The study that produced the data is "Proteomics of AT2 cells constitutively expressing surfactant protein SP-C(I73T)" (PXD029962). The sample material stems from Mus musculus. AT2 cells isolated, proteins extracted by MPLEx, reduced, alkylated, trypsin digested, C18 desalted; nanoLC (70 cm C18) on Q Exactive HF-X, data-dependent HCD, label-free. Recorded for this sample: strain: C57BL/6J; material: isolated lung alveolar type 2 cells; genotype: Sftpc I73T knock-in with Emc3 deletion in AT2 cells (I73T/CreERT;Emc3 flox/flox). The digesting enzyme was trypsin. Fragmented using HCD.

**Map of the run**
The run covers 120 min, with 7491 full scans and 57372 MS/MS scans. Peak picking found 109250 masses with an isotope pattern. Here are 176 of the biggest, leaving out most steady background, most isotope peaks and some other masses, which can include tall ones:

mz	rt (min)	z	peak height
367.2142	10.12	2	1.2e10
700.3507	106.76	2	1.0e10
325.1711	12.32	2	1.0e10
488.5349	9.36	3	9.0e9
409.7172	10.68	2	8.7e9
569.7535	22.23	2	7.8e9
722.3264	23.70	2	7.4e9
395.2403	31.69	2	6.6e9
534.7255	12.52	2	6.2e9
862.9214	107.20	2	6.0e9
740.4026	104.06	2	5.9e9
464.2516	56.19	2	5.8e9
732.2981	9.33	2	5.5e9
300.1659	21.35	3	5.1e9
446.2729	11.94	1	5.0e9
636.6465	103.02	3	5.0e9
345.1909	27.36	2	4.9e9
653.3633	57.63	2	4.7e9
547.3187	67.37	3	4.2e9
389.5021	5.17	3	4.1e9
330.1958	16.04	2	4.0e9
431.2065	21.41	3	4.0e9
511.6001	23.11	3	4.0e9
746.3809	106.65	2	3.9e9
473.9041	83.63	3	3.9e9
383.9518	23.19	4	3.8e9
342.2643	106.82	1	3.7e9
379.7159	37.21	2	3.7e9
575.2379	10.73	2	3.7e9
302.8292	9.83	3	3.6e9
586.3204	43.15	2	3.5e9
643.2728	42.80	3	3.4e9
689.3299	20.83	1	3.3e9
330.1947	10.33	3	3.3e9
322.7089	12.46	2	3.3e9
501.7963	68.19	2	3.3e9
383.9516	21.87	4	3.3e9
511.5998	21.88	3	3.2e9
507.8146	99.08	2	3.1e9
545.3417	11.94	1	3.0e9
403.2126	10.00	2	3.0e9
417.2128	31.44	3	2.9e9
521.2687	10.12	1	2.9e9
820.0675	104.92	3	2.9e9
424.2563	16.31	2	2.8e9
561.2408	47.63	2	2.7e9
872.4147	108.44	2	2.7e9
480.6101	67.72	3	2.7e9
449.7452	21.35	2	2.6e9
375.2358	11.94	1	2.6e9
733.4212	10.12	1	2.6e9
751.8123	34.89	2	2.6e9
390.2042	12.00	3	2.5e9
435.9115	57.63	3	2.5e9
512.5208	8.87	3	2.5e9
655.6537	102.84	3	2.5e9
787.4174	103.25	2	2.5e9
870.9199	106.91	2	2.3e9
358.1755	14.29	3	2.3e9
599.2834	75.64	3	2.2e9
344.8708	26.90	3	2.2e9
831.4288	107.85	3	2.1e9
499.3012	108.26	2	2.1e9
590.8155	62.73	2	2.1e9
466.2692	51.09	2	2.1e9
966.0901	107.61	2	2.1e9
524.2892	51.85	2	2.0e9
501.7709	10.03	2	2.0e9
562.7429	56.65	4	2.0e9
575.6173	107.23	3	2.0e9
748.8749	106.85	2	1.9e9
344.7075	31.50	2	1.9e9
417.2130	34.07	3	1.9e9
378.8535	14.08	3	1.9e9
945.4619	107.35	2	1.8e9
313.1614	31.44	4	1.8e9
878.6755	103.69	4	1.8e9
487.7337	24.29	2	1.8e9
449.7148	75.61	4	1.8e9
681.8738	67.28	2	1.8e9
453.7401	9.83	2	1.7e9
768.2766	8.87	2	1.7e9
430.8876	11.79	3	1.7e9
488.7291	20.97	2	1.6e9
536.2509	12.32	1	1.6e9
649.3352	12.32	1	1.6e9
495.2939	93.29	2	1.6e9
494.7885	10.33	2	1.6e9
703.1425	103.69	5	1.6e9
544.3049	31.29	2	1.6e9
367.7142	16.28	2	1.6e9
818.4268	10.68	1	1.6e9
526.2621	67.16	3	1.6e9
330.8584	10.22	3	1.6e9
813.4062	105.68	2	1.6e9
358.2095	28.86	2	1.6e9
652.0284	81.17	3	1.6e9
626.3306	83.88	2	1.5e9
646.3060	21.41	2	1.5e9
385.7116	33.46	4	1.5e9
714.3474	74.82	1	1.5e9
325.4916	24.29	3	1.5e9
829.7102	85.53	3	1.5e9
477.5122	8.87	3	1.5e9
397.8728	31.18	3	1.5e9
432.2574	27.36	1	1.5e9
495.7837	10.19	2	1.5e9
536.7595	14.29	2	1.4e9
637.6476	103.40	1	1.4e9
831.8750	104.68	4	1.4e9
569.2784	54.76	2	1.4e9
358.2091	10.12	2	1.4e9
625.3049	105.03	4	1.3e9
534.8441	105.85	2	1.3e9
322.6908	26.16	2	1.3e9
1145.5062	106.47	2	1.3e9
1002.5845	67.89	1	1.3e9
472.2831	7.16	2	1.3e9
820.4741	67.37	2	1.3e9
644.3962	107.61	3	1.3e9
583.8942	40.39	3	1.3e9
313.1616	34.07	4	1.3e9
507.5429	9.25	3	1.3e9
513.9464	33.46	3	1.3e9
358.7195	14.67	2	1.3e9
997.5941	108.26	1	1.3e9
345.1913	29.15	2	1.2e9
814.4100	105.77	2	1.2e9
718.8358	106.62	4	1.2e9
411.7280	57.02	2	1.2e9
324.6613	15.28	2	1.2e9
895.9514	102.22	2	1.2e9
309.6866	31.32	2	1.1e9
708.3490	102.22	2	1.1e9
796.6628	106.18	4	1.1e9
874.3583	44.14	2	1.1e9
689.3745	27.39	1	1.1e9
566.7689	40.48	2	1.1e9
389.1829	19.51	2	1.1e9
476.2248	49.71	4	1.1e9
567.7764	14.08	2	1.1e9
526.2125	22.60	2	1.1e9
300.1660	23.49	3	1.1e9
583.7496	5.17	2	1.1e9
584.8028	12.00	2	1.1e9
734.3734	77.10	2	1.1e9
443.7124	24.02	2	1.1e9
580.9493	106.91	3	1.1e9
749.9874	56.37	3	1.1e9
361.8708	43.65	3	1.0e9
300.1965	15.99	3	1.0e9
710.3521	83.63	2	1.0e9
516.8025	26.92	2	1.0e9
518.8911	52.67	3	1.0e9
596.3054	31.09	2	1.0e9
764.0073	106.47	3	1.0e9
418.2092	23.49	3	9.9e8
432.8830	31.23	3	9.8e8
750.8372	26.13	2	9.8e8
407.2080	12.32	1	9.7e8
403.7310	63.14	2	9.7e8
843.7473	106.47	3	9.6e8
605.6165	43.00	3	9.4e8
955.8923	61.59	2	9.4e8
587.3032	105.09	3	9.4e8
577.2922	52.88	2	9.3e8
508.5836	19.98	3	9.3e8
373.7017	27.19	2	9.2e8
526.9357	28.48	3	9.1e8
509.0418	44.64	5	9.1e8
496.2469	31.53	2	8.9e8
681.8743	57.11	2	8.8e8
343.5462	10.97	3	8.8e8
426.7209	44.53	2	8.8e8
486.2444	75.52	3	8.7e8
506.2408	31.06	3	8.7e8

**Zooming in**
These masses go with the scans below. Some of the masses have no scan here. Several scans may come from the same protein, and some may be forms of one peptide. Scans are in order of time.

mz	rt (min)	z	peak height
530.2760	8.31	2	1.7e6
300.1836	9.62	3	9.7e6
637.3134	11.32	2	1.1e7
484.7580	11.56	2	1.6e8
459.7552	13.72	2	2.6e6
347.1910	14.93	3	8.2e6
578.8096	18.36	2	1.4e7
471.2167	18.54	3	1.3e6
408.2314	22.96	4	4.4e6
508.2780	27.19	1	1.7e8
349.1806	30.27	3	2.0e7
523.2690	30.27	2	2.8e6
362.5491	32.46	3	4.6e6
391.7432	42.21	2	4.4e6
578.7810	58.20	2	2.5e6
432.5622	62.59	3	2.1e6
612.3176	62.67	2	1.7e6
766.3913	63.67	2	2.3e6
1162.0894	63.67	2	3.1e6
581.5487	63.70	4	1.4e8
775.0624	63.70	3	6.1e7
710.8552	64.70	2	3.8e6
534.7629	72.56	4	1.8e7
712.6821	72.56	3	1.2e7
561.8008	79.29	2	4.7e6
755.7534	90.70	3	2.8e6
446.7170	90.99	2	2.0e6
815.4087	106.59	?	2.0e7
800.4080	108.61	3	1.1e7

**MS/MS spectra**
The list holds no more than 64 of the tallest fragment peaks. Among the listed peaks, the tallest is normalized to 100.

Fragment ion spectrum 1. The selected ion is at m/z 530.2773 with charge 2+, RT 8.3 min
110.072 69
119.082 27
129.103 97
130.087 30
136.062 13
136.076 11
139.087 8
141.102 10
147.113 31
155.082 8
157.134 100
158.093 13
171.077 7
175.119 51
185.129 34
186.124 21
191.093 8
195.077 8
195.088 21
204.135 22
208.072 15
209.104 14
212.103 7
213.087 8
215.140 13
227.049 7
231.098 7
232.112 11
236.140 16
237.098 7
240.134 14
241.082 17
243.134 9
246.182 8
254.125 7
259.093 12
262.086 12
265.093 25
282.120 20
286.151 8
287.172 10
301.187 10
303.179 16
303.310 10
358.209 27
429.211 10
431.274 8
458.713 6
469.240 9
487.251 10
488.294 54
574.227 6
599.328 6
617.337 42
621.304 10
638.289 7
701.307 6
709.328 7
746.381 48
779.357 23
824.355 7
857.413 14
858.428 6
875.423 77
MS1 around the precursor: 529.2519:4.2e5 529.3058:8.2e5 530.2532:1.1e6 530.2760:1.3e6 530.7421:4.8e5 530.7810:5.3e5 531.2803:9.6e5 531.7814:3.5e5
Peak assignments: y1 +R (175.12), y2 +Q (303.18), y3 +K (431.27), y4 +G (488.29), y5 +E (617.34), y6 +E (746.38), y7 +E (875.42), b2 +AL (185.13), y1-NH3 (158.09), y2-NH3 (286.15), y4-NH3(2+) (236.14), y5-H2O (599.33), y7-H2O (857.41), y7-H2O(2+) (429.21), a2 (157.13)
Assignment: ALEEEGKQR
How sure: very high, 99%
Source protein: Cingulin (Cgn, P59242)

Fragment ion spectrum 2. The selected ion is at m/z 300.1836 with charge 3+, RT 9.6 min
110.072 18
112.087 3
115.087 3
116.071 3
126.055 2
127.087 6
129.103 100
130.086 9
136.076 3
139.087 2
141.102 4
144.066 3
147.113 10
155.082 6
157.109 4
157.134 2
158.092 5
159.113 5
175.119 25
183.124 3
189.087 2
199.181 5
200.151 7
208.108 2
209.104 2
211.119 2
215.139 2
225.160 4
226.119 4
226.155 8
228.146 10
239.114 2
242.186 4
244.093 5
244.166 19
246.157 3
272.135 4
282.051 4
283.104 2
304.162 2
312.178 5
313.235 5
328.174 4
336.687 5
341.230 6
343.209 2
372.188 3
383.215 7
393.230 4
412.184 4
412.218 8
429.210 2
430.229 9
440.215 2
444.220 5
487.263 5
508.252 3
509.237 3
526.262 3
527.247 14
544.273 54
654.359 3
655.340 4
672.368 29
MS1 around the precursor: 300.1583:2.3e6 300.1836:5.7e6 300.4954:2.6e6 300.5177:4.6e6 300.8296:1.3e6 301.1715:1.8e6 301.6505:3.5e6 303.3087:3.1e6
Peak assignments: y1 +K (147.11), y2 +P (244.17), y4 +EG (430.23), y5 +N (544.27), y6 +K (672.37), y6(2+) (336.69), y7(2+) +L (393.23), y1-H2O (129.10), y1-NH3 (130.09), y4-H2O (412.22), y5-H2O (526.26), y5-NH3 (527.25), y6-H2O (654.36), y6-NH3 (655.34), y6-NH3(2+) (328.17), b4-H2O(2+) (226.16), a2 (199.18), internal KNE (372.19), internal KNEG (429.21)
Assignment: ILKNEGPK
How sure: very high, 99%
Source protein: Tricarboxylate transport protein, mitochondrial (Slc25a1, Q8JZU2)

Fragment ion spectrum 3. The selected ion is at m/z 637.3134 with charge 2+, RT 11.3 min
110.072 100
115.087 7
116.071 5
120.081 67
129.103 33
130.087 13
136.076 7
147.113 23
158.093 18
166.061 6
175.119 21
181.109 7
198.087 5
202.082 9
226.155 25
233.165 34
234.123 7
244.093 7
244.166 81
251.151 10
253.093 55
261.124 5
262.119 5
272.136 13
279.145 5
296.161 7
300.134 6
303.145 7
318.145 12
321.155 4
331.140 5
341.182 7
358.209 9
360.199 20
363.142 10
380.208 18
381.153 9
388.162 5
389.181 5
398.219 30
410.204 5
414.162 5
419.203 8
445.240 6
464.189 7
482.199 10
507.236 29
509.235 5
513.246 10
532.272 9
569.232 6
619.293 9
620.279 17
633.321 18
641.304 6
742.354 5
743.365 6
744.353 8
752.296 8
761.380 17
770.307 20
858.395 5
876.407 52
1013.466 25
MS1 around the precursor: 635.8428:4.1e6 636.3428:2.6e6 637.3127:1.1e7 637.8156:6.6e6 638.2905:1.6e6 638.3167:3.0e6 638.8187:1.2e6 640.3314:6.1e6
Peak assignments: y1 +K (147.11), y2 +P (244.17), y3 +N (358.21), y4 +S (445.24), y5 +S (532.27), y6 +T (633.32), y7 +Q (761.38), y8 +D (876.41), y9 +H (1013.47), y9(2+) (507.24), b3 +FIH (398.22), b4 +D (513.25), b5 +Q (641.30), b5(2+) (321.16), b6 +T (742.35), y1-H2O (129.10), y1-NH3 (130.09), y2-H2O (226.16), y3-NH3 (341.18), y7-H2O (743.37), y7-NH3 (744.35), y8-H2O (858.40), b3-H2O (380.21), a2 (233.17), internal SN (202.08), internal DQ (244.09), internal IH (251.15), internal HD (253.09), internal HDQ (381.15), internal HDQT (482.20), immonium H (110.07), immonium F (120.08)
Assignment: FIHDQTSSNPK
How sure: very high, 99%
Source protein: Tricarboxylate transport protein, mitochondrial (Slc25a1, Q8JZU2)

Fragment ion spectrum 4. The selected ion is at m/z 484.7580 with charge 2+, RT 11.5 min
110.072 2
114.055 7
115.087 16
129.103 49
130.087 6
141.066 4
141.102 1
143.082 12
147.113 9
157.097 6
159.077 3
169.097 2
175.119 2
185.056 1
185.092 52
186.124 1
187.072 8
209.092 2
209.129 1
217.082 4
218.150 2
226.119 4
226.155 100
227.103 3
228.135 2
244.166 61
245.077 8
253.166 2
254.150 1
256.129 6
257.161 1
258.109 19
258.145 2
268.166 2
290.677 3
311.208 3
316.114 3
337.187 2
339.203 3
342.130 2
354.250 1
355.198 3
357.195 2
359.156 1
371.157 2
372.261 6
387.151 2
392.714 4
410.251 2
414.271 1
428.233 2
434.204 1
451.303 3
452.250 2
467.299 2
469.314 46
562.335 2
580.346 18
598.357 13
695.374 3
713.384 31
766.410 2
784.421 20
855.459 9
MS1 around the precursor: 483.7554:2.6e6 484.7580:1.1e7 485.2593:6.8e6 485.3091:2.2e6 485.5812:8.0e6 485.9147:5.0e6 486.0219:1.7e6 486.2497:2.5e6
Peak assignments: y1 +K (147.11), y2 +P (244.17), y3 +K (372.26), y4 +P (469.31), y5 +E (598.36), y6 +D (713.38), y6(2+) (357.20), y7 +A (784.42), y7(2+) (392.71), y8 +A (855.46), y8(2+) (428.23), b1 +(ac)-A (114.06), b2 +A (185.09), b3 +A (256.13), b4 +D (371.16), y1-H2O (129.10), y1-NH3 (130.09), y2-H2O (226.16), y3-H2O (354.25), y4-H2O (451.30), y5-H2O (580.35), y5-H2O(2+) (290.68), y6-H2O (695.37), y7-H2O (766.41), a2 (157.10), a3 (228.14), internal AA-CO (115.09), internal AA (143.08), internal AD-CO (159.08), internal AD (187.07), internal EP-H2O (209.09), internal DE-CO (217.08), internal EP (227.10), internal DE (245.08), internal AAD (258.11), internal ADE (316.11), internal EPK-H2O (337.19), internal DEP (342.13), internal EPK (355.20), internal AADE (387.15), internal EPKP (452.25)
Assignment: (ac)-AAADEPKPK
How sure: very high, 99%
Source protein: Adenosine kinase (Adk, P55264)

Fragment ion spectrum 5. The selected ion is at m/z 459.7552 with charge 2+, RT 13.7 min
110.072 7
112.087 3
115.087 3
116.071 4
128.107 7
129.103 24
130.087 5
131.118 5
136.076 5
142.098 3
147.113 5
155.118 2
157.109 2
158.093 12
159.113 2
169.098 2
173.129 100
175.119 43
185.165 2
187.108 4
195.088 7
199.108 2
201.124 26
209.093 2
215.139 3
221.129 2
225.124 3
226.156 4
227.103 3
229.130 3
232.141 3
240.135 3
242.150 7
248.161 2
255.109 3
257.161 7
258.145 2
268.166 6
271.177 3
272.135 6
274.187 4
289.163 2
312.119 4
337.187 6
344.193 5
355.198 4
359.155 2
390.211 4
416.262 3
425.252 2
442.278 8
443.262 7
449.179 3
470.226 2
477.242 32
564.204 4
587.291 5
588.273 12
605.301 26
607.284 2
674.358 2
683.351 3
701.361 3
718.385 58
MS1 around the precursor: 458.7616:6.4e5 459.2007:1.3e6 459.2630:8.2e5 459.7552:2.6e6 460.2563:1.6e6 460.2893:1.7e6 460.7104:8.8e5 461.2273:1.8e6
Peak assignments: y1 +R (175.12), y2 +N (289.16), y3 +T (390.21), y4 +S (477.24), y5 +Q (605.30), y6 +L (718.39), b2 +TV (201.12), y1-H2O (157.11), y1-NH3 (158.09), y2-NH3 (272.14), y5-H2O (587.29), y5-NH3 (588.27), y6-NH3 (701.36), a2 (173.13), internal LQ (242.15), immonium R-NH3 (112.09)
Assignment: TVLQSTNR
How sure: very high, 99%
Source protein: Cingulin (Cgn, P59242)

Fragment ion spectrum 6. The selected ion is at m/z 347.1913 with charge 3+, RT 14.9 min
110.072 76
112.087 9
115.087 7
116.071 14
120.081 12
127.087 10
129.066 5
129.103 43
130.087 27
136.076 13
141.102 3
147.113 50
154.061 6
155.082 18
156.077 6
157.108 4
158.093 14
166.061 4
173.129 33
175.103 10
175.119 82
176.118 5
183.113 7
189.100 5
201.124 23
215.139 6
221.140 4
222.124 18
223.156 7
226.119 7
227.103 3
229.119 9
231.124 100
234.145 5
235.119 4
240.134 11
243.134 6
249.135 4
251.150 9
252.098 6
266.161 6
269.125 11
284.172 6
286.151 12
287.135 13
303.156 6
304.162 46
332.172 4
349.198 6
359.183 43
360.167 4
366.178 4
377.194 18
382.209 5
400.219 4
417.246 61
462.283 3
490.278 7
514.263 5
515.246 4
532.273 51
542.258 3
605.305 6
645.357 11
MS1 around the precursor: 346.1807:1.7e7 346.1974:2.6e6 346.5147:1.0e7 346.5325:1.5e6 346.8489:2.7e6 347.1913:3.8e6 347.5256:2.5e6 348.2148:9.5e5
Peak assignments: y1 +R (175.12), y2 +E (304.16), y3 +L (417.25), y4 +D (532.27), y5 +L (645.36), y1-H2O (157.11), y1-NH3 (158.09), y2-H2O (286.15), y2-NH3 (287.14), y3-NH3 (400.22), y4-H2O (514.26), y4-NH3 (515.25), b2-H2O (240.13), b3-H2O (377.19), b3-H2O(2+) (189.10), b4-H2O (490.28), b5-H2O (605.31), b5-H2O(2+) (303.16), internal LD-CO (201.12), internal LE-CO (215.14), internal HL-CO (223.16), internal LD (229.12), internal LE (243.13), internal HL (251.15), internal KH (266.16), internal HLD (366.18), immonium H (110.07), immonium R-NH3 (112.09)
Assignment: EKHLDLER
How sure: very high, 99%
Source protein: Adenosine kinase (Adk, P55264)

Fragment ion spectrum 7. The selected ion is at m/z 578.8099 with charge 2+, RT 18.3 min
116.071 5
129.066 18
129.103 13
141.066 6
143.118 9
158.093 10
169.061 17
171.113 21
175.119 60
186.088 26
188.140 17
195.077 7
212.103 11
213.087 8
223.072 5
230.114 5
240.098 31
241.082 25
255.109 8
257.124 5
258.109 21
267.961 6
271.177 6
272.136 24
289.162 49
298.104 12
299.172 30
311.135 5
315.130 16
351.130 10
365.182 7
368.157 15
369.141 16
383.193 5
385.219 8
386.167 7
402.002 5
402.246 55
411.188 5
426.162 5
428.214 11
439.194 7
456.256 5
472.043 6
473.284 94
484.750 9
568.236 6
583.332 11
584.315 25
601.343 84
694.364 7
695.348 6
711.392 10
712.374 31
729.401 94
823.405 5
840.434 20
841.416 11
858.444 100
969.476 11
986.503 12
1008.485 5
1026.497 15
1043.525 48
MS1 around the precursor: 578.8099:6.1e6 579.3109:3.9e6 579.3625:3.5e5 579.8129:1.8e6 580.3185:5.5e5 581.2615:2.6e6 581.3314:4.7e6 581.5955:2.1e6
Peak assignments: y1 +R (175.12), y2 +N (289.16), y3 +L (402.25), y4 +A (473.28), y5 +Q (601.34), y6 +Q (729.40), y7 +E (858.44), y8 +Q (986.50), y9 +G (1043.53), b2 +LG (171.11), b3 +Q (299.17), b4 +E (428.21), y1-NH3 (158.09), y2-NH3 (272.14), y3-NH3 (385.22), y4-NH3 (456.26), y5-NH3 (584.32), y6-NH3 (712.37), y7-H2O (840.43), y7-NH3 (841.42), y8-NH3 (969.48), y8-H2O(2+) (484.75), y9-NH3 (1026.50), b4-NH3 (411.19), a2 (143.12), a3 (271.18), internal GQ (186.09), internal QE-CO (230.11), internal QE-H2O (240.10), internal QQ (257.12), internal QE (258.11), internal GQE (315.13), internal QEQ-H2O (368.16), internal QEQ (386.17)
Assignment: LGQEQQALNR
How sure: very high, 99%
Source protein: Cingulin (Cgn, P59242)

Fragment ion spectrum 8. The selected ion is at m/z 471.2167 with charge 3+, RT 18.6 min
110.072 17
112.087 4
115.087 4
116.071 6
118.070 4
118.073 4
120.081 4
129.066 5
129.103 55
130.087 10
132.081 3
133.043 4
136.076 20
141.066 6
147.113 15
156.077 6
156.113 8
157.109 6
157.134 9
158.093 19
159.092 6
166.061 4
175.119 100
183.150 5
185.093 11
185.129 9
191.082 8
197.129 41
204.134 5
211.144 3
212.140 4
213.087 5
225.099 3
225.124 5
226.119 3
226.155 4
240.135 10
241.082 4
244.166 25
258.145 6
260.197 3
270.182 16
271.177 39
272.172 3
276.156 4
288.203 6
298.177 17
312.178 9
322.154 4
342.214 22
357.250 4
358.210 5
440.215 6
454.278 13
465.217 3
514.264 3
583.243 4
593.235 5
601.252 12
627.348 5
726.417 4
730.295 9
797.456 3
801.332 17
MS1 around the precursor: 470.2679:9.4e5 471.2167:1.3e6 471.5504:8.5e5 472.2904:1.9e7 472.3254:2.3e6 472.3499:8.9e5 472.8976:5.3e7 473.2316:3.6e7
Peak assignments: y1 +R (175.12), y2 +H (312.18), y4 +EC(cam) (601.25), y5 +E (730.30), y6 +A (801.33), y7(2+) +K (465.22), b2 +(pyro)-QL (225.12), y1-H2O (157.11), y1-NH3 (158.09), y4-H2O (583.24), a2 (197.13), immonium H (110.07), immonium R-NH3 (112.09), immonium C(cam) (133.04)
Assignment: (pyro)-QLEEKAEEC(cam)HR
How sure: very high, 99%
Source protein: Cingulin (Cgn, P59242)

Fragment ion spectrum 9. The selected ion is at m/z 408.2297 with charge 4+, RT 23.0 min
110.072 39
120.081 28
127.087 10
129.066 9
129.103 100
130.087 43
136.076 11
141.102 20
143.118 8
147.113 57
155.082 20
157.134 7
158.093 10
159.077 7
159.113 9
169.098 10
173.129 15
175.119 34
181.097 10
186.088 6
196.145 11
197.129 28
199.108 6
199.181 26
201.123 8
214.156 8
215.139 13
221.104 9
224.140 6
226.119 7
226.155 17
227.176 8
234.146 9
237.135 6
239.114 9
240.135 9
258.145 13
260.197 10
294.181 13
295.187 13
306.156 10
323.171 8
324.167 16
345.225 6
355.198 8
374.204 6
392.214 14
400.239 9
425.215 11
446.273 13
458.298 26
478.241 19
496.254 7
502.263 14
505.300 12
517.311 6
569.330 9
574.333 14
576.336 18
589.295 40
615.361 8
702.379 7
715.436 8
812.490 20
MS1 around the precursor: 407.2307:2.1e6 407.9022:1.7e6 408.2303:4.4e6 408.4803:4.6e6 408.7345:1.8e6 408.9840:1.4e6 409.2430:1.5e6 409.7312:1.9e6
Peak assignments: y1 +K (147.11), y2 +I (260.20), y4 +PT (458.30), y6 +KE (715.44), y7 +P (812.49), b3 +SVH (324.17), b4 +T (425.22), b5 +A (496.25), y1-H2O (129.10), y1-NH3 (130.09), y5-H2O (569.33), b2-H2O (169.10), b3-H2O (306.16), b5-H2O (478.24), a2 (159.11), internal APG (226.12), internal APGP (323.17), internal PKE (355.20), immonium H (110.07)
Assignment: SVHTAPGPAPKEPTIK
How sure: very high, 99%
Source protein: Cordon-bleu protein-like 1 (Cobll1, Q3UMF0)

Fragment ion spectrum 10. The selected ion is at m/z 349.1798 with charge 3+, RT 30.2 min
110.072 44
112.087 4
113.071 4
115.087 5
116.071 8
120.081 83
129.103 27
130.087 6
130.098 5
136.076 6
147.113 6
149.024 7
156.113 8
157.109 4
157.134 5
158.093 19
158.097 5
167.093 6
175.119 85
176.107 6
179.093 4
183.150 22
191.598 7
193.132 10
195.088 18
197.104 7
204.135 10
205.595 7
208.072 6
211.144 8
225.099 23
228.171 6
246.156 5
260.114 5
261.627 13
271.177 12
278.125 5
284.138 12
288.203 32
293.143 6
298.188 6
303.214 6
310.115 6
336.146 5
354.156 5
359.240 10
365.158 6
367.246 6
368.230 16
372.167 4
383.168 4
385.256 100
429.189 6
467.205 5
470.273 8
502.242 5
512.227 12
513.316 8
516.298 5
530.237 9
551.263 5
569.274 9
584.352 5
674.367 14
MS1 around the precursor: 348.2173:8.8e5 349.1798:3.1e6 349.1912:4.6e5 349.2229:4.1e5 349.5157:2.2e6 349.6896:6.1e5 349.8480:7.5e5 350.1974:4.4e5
Peak assignments: y1 +R (175.12), y2 +L (288.20), y3 +P (385.26), y3(2+) (193.13), y4 +M (516.30), y6 +GT (674.37), b3 +FSH (372.17), b4 +G (429.19), b5 +T (530.24), y1-H2O (157.11), y1-NH3 (158.09), y2-NH3 (271.18), y3-H2O (367.25), y3-NH3 (368.23), b3-H2O (354.16), b5-H2O (512.23), a5 (502.24), internal HG-CO (167.09), internal PL-CO (183.15), internal HG (195.09), internal SH-CO (197.10), internal PL (211.14), internal SH (225.10), internal SHGT (383.17), immonium H (110.07), immonium R-NH3 (112.09), immonium F (120.08)
Assignment: FSHGTMPLR
How sure: very high, 99%
Source protein: Very-long-chain enoyl-CoA reductase (Tecr, Q9CY27)

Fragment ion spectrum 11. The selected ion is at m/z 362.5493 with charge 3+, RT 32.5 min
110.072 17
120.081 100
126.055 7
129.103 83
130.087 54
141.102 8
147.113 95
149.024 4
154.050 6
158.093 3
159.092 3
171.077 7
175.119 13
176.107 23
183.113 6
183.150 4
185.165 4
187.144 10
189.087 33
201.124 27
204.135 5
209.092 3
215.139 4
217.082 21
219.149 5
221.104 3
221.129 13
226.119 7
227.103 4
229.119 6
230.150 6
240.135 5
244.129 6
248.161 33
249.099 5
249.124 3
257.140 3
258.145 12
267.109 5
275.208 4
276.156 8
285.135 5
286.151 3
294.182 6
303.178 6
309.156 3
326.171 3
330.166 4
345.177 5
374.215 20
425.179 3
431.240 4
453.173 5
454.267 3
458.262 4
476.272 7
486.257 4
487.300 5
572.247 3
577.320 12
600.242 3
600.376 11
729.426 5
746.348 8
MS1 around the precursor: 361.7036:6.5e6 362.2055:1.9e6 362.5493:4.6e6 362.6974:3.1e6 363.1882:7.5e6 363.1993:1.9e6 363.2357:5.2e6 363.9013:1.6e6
Peak assignments: y1 +R (175.12), y2 +Q (303.18), y3 +A (374.22), y4 +L (487.30), y6 +EL (729.43), b2 +LD (229.12), b4 +KE (486.26), y1-NH3 (158.09), y2-NH3 (286.15), a2 (201.12), a4 (458.26)
Assignment: LDKELLAQR
How sure: high, 90%
Source protein: Cingulin (Cgn, P59242)

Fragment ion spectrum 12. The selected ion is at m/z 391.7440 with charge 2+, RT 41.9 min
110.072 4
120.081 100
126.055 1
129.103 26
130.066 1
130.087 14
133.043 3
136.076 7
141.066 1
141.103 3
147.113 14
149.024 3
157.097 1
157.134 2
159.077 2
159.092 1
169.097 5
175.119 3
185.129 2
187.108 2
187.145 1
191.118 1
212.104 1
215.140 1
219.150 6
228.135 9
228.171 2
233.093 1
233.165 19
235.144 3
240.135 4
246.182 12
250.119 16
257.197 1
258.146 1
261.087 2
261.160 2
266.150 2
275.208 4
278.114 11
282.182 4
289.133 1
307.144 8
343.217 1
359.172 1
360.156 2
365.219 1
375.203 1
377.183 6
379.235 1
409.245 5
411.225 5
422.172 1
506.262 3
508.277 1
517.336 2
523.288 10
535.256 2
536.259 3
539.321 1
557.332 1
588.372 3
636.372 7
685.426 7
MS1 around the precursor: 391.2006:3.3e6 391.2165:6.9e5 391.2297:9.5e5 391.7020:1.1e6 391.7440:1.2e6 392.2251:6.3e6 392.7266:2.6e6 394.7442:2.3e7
Peak assignments: y1 +K (147.11), y2 +K (275.21), y4 +LE (517.34), y5 +A (588.37), y6 +P (685.43), y6(2+) (343.22), b3 +PPA (266.15), b4 +L (379.24), b5 +E (508.28), b6 +K (636.37), y1-H2O (129.10), y1-NH3 (130.09), y2-H2O (257.20)
Assignment: PPALEKK
How sure: high, 90%
Source protein: NAD(P)H-hydrate epimerase (Naxe, Q8K4Z3)

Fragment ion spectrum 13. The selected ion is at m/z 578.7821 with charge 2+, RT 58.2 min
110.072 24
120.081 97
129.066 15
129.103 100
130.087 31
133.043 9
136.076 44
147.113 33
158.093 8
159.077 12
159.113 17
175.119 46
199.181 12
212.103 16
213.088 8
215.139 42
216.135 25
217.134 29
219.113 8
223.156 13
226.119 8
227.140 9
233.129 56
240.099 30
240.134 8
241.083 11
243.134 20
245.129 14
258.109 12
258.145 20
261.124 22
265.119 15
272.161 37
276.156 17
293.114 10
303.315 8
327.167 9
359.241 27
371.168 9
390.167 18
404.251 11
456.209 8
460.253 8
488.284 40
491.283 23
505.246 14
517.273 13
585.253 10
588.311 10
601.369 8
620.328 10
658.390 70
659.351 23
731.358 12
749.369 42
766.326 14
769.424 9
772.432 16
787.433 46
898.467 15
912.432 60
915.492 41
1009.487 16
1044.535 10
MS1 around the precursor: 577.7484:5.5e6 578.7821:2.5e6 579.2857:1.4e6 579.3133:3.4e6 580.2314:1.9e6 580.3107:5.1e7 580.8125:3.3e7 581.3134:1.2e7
Peak assignments: y1 +K (147.11), y2 +E (276.16), y3 +K (404.25), y4 +S (491.28), y5 +E (620.33), y6 +E (749.37), y7 +Y (912.43), y8 +P (1009.49), y8(2+) (505.25), b2 +FP (245.13), y1-H2O (129.10), y1-NH3 (130.09), y2-H2O (258.15), y6-H2O (731.36), a2 (217.13), internal PYE (390.17), immonium F (120.08), immonium Y (136.08)
Assignment: FPYEESKEK
How sure: very high, 99%
Source protein: Hepatoma-derived growth factor (Hdgf, P51859)

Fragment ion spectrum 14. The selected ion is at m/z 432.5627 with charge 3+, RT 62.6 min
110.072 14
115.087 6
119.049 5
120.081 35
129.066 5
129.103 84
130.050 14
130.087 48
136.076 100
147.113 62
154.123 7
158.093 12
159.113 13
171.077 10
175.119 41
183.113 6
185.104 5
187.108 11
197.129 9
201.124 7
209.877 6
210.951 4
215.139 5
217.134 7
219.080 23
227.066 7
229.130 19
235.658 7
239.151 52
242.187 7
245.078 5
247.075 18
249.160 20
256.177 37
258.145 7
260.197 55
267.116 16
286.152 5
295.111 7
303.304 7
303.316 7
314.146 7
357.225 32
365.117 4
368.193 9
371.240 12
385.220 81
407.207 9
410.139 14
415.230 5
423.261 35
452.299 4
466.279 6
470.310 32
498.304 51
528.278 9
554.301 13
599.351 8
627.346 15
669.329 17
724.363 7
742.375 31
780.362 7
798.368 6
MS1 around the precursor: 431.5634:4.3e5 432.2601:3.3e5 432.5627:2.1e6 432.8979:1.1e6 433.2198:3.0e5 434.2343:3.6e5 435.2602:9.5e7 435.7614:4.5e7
Peak assignments: y1 +K (147.11), y2 +L (260.20), y3 +Y (423.26), y4 +M (554.30), y5 +D (669.33), y6 +E (798.37), b2 +VR (256.18), b3 +E (385.22), b4 +L (498.30), b5 +E (627.35), b6 +D (742.38), y1-H2O (129.10), y1-NH3 (130.09), y2-H2O (242.19), y6-H2O (780.36), b2-NH3 (239.15), b3-NH3 (368.19), b6-H2O (724.36), a3 (357.23), a4 (470.31), a5 (599.35), internal DM-CO (219.08), internal ED-H2O (227.07), internal ED (245.08), internal DM (247.08), internal MY-CO (267.12), internal RE (286.15), internal MY (295.11), internal DMY (410.14), internal RELE (528.28), immonium Y (136.08)
Assignment: VRELEDMYLK
How sure: very high, 99%
Source protein: Switch-associated protein 70 (Swap70, Q6A028)

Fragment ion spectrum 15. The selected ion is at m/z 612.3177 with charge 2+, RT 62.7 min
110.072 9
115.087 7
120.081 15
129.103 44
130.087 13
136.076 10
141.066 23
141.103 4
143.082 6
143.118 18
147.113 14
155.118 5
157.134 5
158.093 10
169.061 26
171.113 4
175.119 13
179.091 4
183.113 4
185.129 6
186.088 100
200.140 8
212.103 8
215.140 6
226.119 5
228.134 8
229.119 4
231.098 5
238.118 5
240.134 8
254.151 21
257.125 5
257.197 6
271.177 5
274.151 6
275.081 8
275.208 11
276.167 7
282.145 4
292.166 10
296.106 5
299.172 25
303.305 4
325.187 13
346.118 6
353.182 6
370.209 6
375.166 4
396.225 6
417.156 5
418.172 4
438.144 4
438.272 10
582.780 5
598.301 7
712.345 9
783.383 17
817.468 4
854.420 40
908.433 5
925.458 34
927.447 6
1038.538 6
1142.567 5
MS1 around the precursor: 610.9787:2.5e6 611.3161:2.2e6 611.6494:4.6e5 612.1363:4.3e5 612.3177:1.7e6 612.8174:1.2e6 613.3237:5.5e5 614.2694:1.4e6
Peak assignments: y1 +K (147.11), y2 +K (275.21), y3 +Y (438.27), y4 +C(cam) (598.30), y5 +N (712.35), y6 +A (783.38), y7 +A (854.42), y8 +A (925.46), y9 +L (1038.54), b2 +AN (186.09), b3 +L (299.17), b4 +A (370.21), y1-H2O (129.10), y1-NH3 (130.09), y2-H2O (257.20), y8-NH3 (908.43), b2-NH3 (169.06), b3-NH3 (282.15), b4-NH3 (353.18), a2 (158.09), a3 (271.18), internal AA-CO (115.09), internal AA (143.08), internal LA-CO (157.13), internal LA (185.13), internal NL-CO (200.14), internal NL (228.13), internal AAN (257.13), internal NC(cam) (275.08), internal YK (292.17), internal ANC(cam) (346.12), internal AANC(cam) (417.16), internal NC(cam)Y (438.14), immonium Y (136.08)
Assignment: ANLAAANC(cam)YKK
How sure: very high, 99%
Source protein: Adenosine kinase (Adk, P55264)

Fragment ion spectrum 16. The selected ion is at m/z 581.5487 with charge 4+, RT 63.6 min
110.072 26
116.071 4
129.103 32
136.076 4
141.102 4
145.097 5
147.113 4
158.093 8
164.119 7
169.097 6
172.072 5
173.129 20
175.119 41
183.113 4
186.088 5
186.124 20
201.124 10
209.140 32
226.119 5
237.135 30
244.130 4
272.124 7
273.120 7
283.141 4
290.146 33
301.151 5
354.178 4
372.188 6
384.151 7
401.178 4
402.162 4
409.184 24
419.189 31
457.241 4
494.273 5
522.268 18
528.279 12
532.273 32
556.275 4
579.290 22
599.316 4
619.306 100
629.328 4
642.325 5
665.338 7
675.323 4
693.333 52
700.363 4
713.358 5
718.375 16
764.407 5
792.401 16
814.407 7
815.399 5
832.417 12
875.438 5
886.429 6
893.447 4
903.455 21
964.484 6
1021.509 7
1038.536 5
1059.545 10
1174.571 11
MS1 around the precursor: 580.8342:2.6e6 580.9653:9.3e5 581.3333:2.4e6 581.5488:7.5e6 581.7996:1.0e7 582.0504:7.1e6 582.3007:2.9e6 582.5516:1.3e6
Peak assignments: y1 +R (175.12), y2 +D (290.15), y3 +E (419.19), y4 +I (532.27), y5 +S (619.31), y6 +V (718.38), y7 +N (832.42), y8 +A (903.46), y10 +GV (1059.55), y11 +D (1174.57), b2 +HV (237.14), b4 +GD (409.18), b5 +L (522.27), b6 +G (579.29), b7 +N (693.33), b8 +V (792.40), b9 +T (893.45), b10 +A (964.48), b11 +G (1021.51), y1-NH3 (158.09), y2-NH3 (273.12), y3-H2O (401.18), y3-NH3 (402.16), y5-H2O(2+) (301.15), y6-H2O (700.36), y7-H2O (814.41), y8-NH3 (886.43), b7-H2O (675.32), b9-H2O (875.44), a2 (209.14), a5 (494.27), a7 (665.34), a8 (764.41), internal GN (172.07), internal VT-CO (173.13), internal VT-H2O (183.11), internal AN (186.09), internal GK (186.12), internal VT (201.12), internal KD (244.13), internal VGD (272.12), internal GNVT (372.19), immonium H (110.07)
Assignment: HVGDLGNVTAGKDGVANVSIEDR
How sure: very high, 99%
Source protein: Superoxide dismutase [Cu-Zn] (Sod1, P08228)

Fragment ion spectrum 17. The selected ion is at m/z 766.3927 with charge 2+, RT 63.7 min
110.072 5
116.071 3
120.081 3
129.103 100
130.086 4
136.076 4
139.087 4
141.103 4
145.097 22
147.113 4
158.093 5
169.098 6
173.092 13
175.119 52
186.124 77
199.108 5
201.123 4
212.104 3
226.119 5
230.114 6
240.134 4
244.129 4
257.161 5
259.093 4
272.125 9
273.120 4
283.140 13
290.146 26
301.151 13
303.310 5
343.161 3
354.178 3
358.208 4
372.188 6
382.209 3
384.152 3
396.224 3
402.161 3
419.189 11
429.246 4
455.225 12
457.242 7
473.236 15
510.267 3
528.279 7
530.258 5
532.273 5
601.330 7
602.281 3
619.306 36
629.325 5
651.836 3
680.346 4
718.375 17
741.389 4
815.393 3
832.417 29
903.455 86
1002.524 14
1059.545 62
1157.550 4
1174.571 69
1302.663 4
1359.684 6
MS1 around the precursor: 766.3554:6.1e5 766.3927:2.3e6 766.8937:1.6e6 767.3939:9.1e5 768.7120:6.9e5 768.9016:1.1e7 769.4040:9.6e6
Compared with scan 16, the neutral mass is about 791.39 Da lighter. The two peak together, so the shorter may have broken off the longer in the ion source. The peaks in common include that scan's y3, y4, y5, y6, y7, y8, y10 and y11. Shifted by that mass: that scan's b10 to 173.09 (b2 here), b11 to 230.11 (b3 here).
Peak assignments: y1 +R (175.12), y2 +D (290.15), y3 +E (419.19), y4 +I (532.27), y5 +S (619.31), y6 +V (718.38), y7 +N (832.42), y8 +A (903.46), y9 +V (1002.52), y10 +G (1059.55), y11 +D (1174.57), y12 +K (1302.66), y12(2+) (651.84), y13 +G (1359.68), y13(2+) (680.35), b2 +TA (173.09), b3 +G (230.11), b4 +K (358.21), b5 +D (473.24), b6 +G (530.26), b7 +V (629.33), b10(2+) +ANV (457.24), y1-NH3 (158.09), y2-NH3 (273.12), y3-NH3 (402.16), y5-NH3 (602.28), y7-NH3 (815.39), y11-NH3 (1157.55), b3-H2O (212.10), b5-H2O (455.23), a2 (145.10), a7 (601.33), internal GK (186.12), internal SI (201.12), internal KD (244.13), internal AGK (257.16), internal DGV (272.13), internal GKD (301.15), internal DGVA (343.16), internal AGKD (372.19)
Assignment: TAGKDGVANVSIEDR
How sure: very high, 99%
Source protein: Superoxide dismutase [Cu-Zn] (Sod1, P08228)

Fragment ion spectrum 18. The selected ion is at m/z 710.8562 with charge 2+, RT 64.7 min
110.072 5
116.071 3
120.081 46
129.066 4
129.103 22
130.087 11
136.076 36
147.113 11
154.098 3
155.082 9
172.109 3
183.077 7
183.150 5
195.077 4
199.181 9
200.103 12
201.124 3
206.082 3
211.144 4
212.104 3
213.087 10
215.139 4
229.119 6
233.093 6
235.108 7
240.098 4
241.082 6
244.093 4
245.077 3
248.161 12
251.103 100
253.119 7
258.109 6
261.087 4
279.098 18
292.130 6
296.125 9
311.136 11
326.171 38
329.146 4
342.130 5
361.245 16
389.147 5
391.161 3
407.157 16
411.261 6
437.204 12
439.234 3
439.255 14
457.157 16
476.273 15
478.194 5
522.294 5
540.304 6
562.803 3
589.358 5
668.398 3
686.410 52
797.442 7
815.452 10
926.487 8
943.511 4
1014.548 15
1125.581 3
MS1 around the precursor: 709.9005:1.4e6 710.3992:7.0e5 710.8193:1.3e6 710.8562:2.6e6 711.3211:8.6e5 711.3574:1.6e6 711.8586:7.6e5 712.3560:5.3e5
Peak assignments: y1 +K (147.11), y2 +T (248.16), y3 +L (361.25), y4 +D (476.27), y5 +L (589.36), y6 +P (686.41), y7 +E (815.45), y8 +Q (943.51), y9 +A (1014.55), b2 +DY (279.10), b3 +Q (407.16), b4 +A (478.19), y1-H2O (129.10), y1-NH3 (130.09), y6-H2O (668.40), y7-H2O (797.44), y8-NH3 (926.49), y10-NH3 (1125.58), y10-H2O(2+) (562.80), b2-H2O (261.09), b3-H2O (389.15), a2 (251.10), internal QA-CO (172.11), internal PL-CO (183.15), internal QA (200.10), internal LD-CO (201.12), internal PL (211.14), internal LT (215.14), internal LD (229.12), internal QE-H2O (240.10), internal QE (258.11), internal YQ (292.13), internal AQE-H2O (311.14), internal PLD (326.17), internal AQE (329.15), internal PLDL (439.26), internal PLDLT (540.30), immonium Y (136.08)
Assignment: DYQAQEPLDLTK
How sure: very high, 99%
Source protein: Cordon-bleu protein-like 1 (Cobll1, Q3UMF0)

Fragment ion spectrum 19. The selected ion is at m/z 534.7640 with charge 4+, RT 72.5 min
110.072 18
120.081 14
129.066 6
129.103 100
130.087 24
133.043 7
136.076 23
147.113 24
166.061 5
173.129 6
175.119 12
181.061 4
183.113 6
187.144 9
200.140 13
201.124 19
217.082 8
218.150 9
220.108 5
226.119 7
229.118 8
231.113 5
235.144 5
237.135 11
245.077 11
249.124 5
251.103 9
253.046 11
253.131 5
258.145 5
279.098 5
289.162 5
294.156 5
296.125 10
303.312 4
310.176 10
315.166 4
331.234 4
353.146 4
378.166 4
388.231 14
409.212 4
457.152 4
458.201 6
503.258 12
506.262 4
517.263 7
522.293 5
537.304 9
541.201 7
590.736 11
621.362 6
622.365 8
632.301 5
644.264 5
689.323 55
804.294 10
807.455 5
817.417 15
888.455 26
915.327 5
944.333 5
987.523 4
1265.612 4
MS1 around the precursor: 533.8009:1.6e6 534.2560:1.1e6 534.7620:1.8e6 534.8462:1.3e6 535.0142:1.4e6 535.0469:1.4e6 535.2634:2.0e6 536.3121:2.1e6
Peak assignments: y1 +R (175.12), y2 +N (289.16), y3 +V (388.23), y4 +D (503.26), y5 +E (632.30), y6 +G (689.32), y7 +K (817.42), y7(2+) (409.21), y8 +A (888.46), y9 +V (987.52), y11 +DY (1265.61), internal KGE (315.17), internal DYV (378.17), internal VKDY (506.26), immonium Y (136.08)
Assignment: NGDLDEVKDYVAKGEDVNR
How sure: very high, 99%
Source protein: Myotrophin (Mtpn, P62774)

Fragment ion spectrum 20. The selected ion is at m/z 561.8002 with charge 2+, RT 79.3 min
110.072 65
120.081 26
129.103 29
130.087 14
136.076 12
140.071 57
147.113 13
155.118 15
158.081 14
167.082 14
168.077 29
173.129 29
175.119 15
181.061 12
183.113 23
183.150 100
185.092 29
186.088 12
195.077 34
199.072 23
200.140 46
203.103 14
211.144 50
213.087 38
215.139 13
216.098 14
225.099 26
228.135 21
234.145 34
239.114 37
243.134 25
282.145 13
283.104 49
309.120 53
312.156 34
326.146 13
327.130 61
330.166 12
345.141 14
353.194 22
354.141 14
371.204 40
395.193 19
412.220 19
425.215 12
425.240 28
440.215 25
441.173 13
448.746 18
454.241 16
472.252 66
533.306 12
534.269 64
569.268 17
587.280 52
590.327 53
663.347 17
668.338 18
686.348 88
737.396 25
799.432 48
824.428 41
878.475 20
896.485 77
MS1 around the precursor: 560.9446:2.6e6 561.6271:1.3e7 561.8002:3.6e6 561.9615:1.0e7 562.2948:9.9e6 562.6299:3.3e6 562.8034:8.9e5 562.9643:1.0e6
Peak assignments: y1 +R (175.12), y5 (533.31), y6 +G (590.33), y7 +F (737.40), y8 +S (824.43), b2 +QG (186.09), b2-H2O (168.08), b3-NH3 (282.15), immonium F (120.08)
Assignment: QGLSFGSLASR
How sure: high, 90%
Source protein: Mitochondrial import inner membrane translocase subunit TIM50 (Timm50, Q9D880)
Probably co-isolated: ETNLESLPLVDTHSK [z=3] - y1 (147.11), y2 (234.15), b3 (345.14), y3 (371.20), y4 (472.25), y5 (587.28), y6 (686.35), y7 (799.43), y8 (896.49)

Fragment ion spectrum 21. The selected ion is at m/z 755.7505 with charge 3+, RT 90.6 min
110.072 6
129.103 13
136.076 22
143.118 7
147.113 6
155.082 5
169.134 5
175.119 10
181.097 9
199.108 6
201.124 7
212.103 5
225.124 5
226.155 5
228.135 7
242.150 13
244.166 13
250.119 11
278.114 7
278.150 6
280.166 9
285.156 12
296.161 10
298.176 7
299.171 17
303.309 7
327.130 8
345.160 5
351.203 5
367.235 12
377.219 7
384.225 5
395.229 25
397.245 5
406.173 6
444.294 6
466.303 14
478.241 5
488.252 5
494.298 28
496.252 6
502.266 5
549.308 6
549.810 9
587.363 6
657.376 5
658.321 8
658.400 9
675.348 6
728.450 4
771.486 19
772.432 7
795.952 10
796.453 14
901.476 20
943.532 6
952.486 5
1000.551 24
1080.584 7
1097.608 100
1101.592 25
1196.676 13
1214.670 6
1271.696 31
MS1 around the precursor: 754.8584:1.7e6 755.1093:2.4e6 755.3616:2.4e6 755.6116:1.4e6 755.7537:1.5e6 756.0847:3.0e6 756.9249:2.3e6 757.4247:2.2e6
Peak assignments: y1 +R (175.12), y4 +K(cam)VQ (587.36), y5 +A (658.40), y6 +L (771.49), y8 +GD (943.53), y9 +G (1000.55), y10 +P (1097.61), y10(2+) (549.31), y11 +V (1196.68), y15(2+) (795.95), b4 (384.23), b6 +YQ (675.35), y10-NH3 (1080.58), b6-NH3 (658.32), b9-H2O (952.49), a2 (129.10), internal PGG (212.10), internal PPT-H2O (278.15), internal PTV-H2O (280.17), internal GIN (285.16), internal PPT (296.16), internal PTV (298.18), internal PGGD (327.13), internal PPTV (395.23), internal PTVV (397.25), internal NYQ (406.17), internal PPTVV (494.30), immonium Y (136.08), y15(2+)+i (796.45)
Assignment: VGINYQPPTVVPGGDLAK(cam)VQR
How sure: moderate, 70%
Runners-up: anything else - very low, 30%
Source protein: Tubulin alpha-1B chain (Tuba1b, P05213) (or a close relative), if the peptide is right

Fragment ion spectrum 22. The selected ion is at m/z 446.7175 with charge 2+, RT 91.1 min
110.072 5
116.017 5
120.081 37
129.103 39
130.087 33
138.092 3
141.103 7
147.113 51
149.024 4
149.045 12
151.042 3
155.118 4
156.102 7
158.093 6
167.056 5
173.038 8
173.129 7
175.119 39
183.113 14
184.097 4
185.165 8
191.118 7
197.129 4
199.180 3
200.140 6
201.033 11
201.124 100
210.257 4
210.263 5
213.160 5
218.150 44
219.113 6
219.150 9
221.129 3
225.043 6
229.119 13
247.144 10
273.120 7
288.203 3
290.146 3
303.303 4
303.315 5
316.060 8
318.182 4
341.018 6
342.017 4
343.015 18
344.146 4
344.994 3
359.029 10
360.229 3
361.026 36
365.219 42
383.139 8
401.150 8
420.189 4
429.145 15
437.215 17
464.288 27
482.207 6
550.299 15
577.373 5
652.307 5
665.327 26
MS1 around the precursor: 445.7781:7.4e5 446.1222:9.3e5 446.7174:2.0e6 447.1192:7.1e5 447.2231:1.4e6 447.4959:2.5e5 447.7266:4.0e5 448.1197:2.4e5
Peak assignments: y1 +K (147.11), y2 +A (218.15), y3 +F (365.22), y4 +V (464.29), y5 +L (577.37), b2 +C(pyrocam)G (201.03), b3 +D (316.06), b4 +L (429.15), y1-H2O (129.10), y1-NH3 (130.09), y2-H2O (200.14), y2-NH3 (201.12), a1 (116.02), a2 (173.04), a4 (401.15), internal LV-CO (185.17), internal FA-CO (191.12), internal LV (213.16), internal FA (219.11), internal VF-CO (219.15), internal DL (229.12), internal VF (247.14), internal VFA (318.18), internal LVF (360.23), immonium F (120.08)
Assignment: C(pyrocam)GDLVFAK
How sure: moderate, 75%
Runners-up: anything else - very low, 25%
Source protein: Hepatoma-derived growth factor (Hdgf, P51859), if the peptide is right

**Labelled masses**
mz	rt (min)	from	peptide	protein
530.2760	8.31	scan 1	ALEEEGKQR	Cgn
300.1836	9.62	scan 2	ILKNEGPK	Slc25a1
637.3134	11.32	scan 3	FIHDQTSSNPK	Slc25a1
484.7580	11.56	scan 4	(ac)-AAADEPKPK	Adk
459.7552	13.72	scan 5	TVLQSTNR	Cgn
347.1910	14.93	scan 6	EKHLDLER	Adk
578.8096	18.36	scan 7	LGQEQQALNR	Cgn
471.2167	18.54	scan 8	(pyro)-QLEEKAEEC(cam)HR	Cgn
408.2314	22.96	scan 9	SVHTAPGPAPKEPTIK	Cobll1
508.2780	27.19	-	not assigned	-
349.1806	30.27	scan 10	FSHGTMPLR	Tecr
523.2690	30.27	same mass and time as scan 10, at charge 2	FSHGTMPLR	Tecr
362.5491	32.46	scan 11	LDKELLAQR	Cgn
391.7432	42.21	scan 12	PPALEKK	Naxe
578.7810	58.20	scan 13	FPYEESKEK	Hdgf
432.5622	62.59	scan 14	VRELEDMYLK	Swap70
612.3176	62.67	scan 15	ANLAAANC(cam)YKK	Adk
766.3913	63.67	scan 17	TAGKDGVANVSIEDR	Sod1
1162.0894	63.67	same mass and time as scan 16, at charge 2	HVGDLGNVTAGKDGVANVSIEDR	Sod1
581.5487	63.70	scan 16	HVGDLGNVTAGKDGVANVSIEDR	Sod1
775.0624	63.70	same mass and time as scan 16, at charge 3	HVGDLGNVTAGKDGVANVSIEDR	Sod1
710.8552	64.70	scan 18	DYQAQEPLDLTK	Cobll1
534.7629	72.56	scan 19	NGDLDEVKDYVAKGEDVNR	Mtpn
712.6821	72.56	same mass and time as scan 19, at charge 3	NGDLDEVKDYVAKGEDVNR	Mtpn
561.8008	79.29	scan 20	QGLSFGSLASR	Timm50
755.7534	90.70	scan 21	VGINYQPPTVVPGGDLAK(cam)VQR (uncertain)	Tuba1b (or a close relative), if the peptide is right
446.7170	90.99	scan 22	C(pyrocam)GDLVFAK (uncertain)	Hdgf, if the peptide is right
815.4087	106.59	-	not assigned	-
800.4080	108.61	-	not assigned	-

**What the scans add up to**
- Scans 1, 5, 7, 8 and 11: 5 peptides of Cingulin (Cgn, P59242). These scans cover residues 383-393, 800-818, 922-930 and 1057-1064 of its 1191 residues.
- Scans 2 and 3: 2 peptides of Tricarboxylate transport protein, mitochondrial (Slc25a1, Q8JZU2). These scans cover residues 150-160 and 266-273 of its 311 residues.
- Scans 4, 6 and 15: 3 peptides of Adenosine kinase (Adk, P55264). These scans cover residues 2-10 and 152-170 of its 361 residues.
- Scans 9 and 18: 2 peptides of Cordon-bleu protein-like 1 (Cobll1, Q3UMF0). These scans cover residues 236-247 and 969-984 of its 1273 residues.
- Scans 16 and 17: 2 peptides of Superoxide dismutase [Cu-Zn] (Sod1, P08228). These scans cover residues 81-103 of its 154 residues.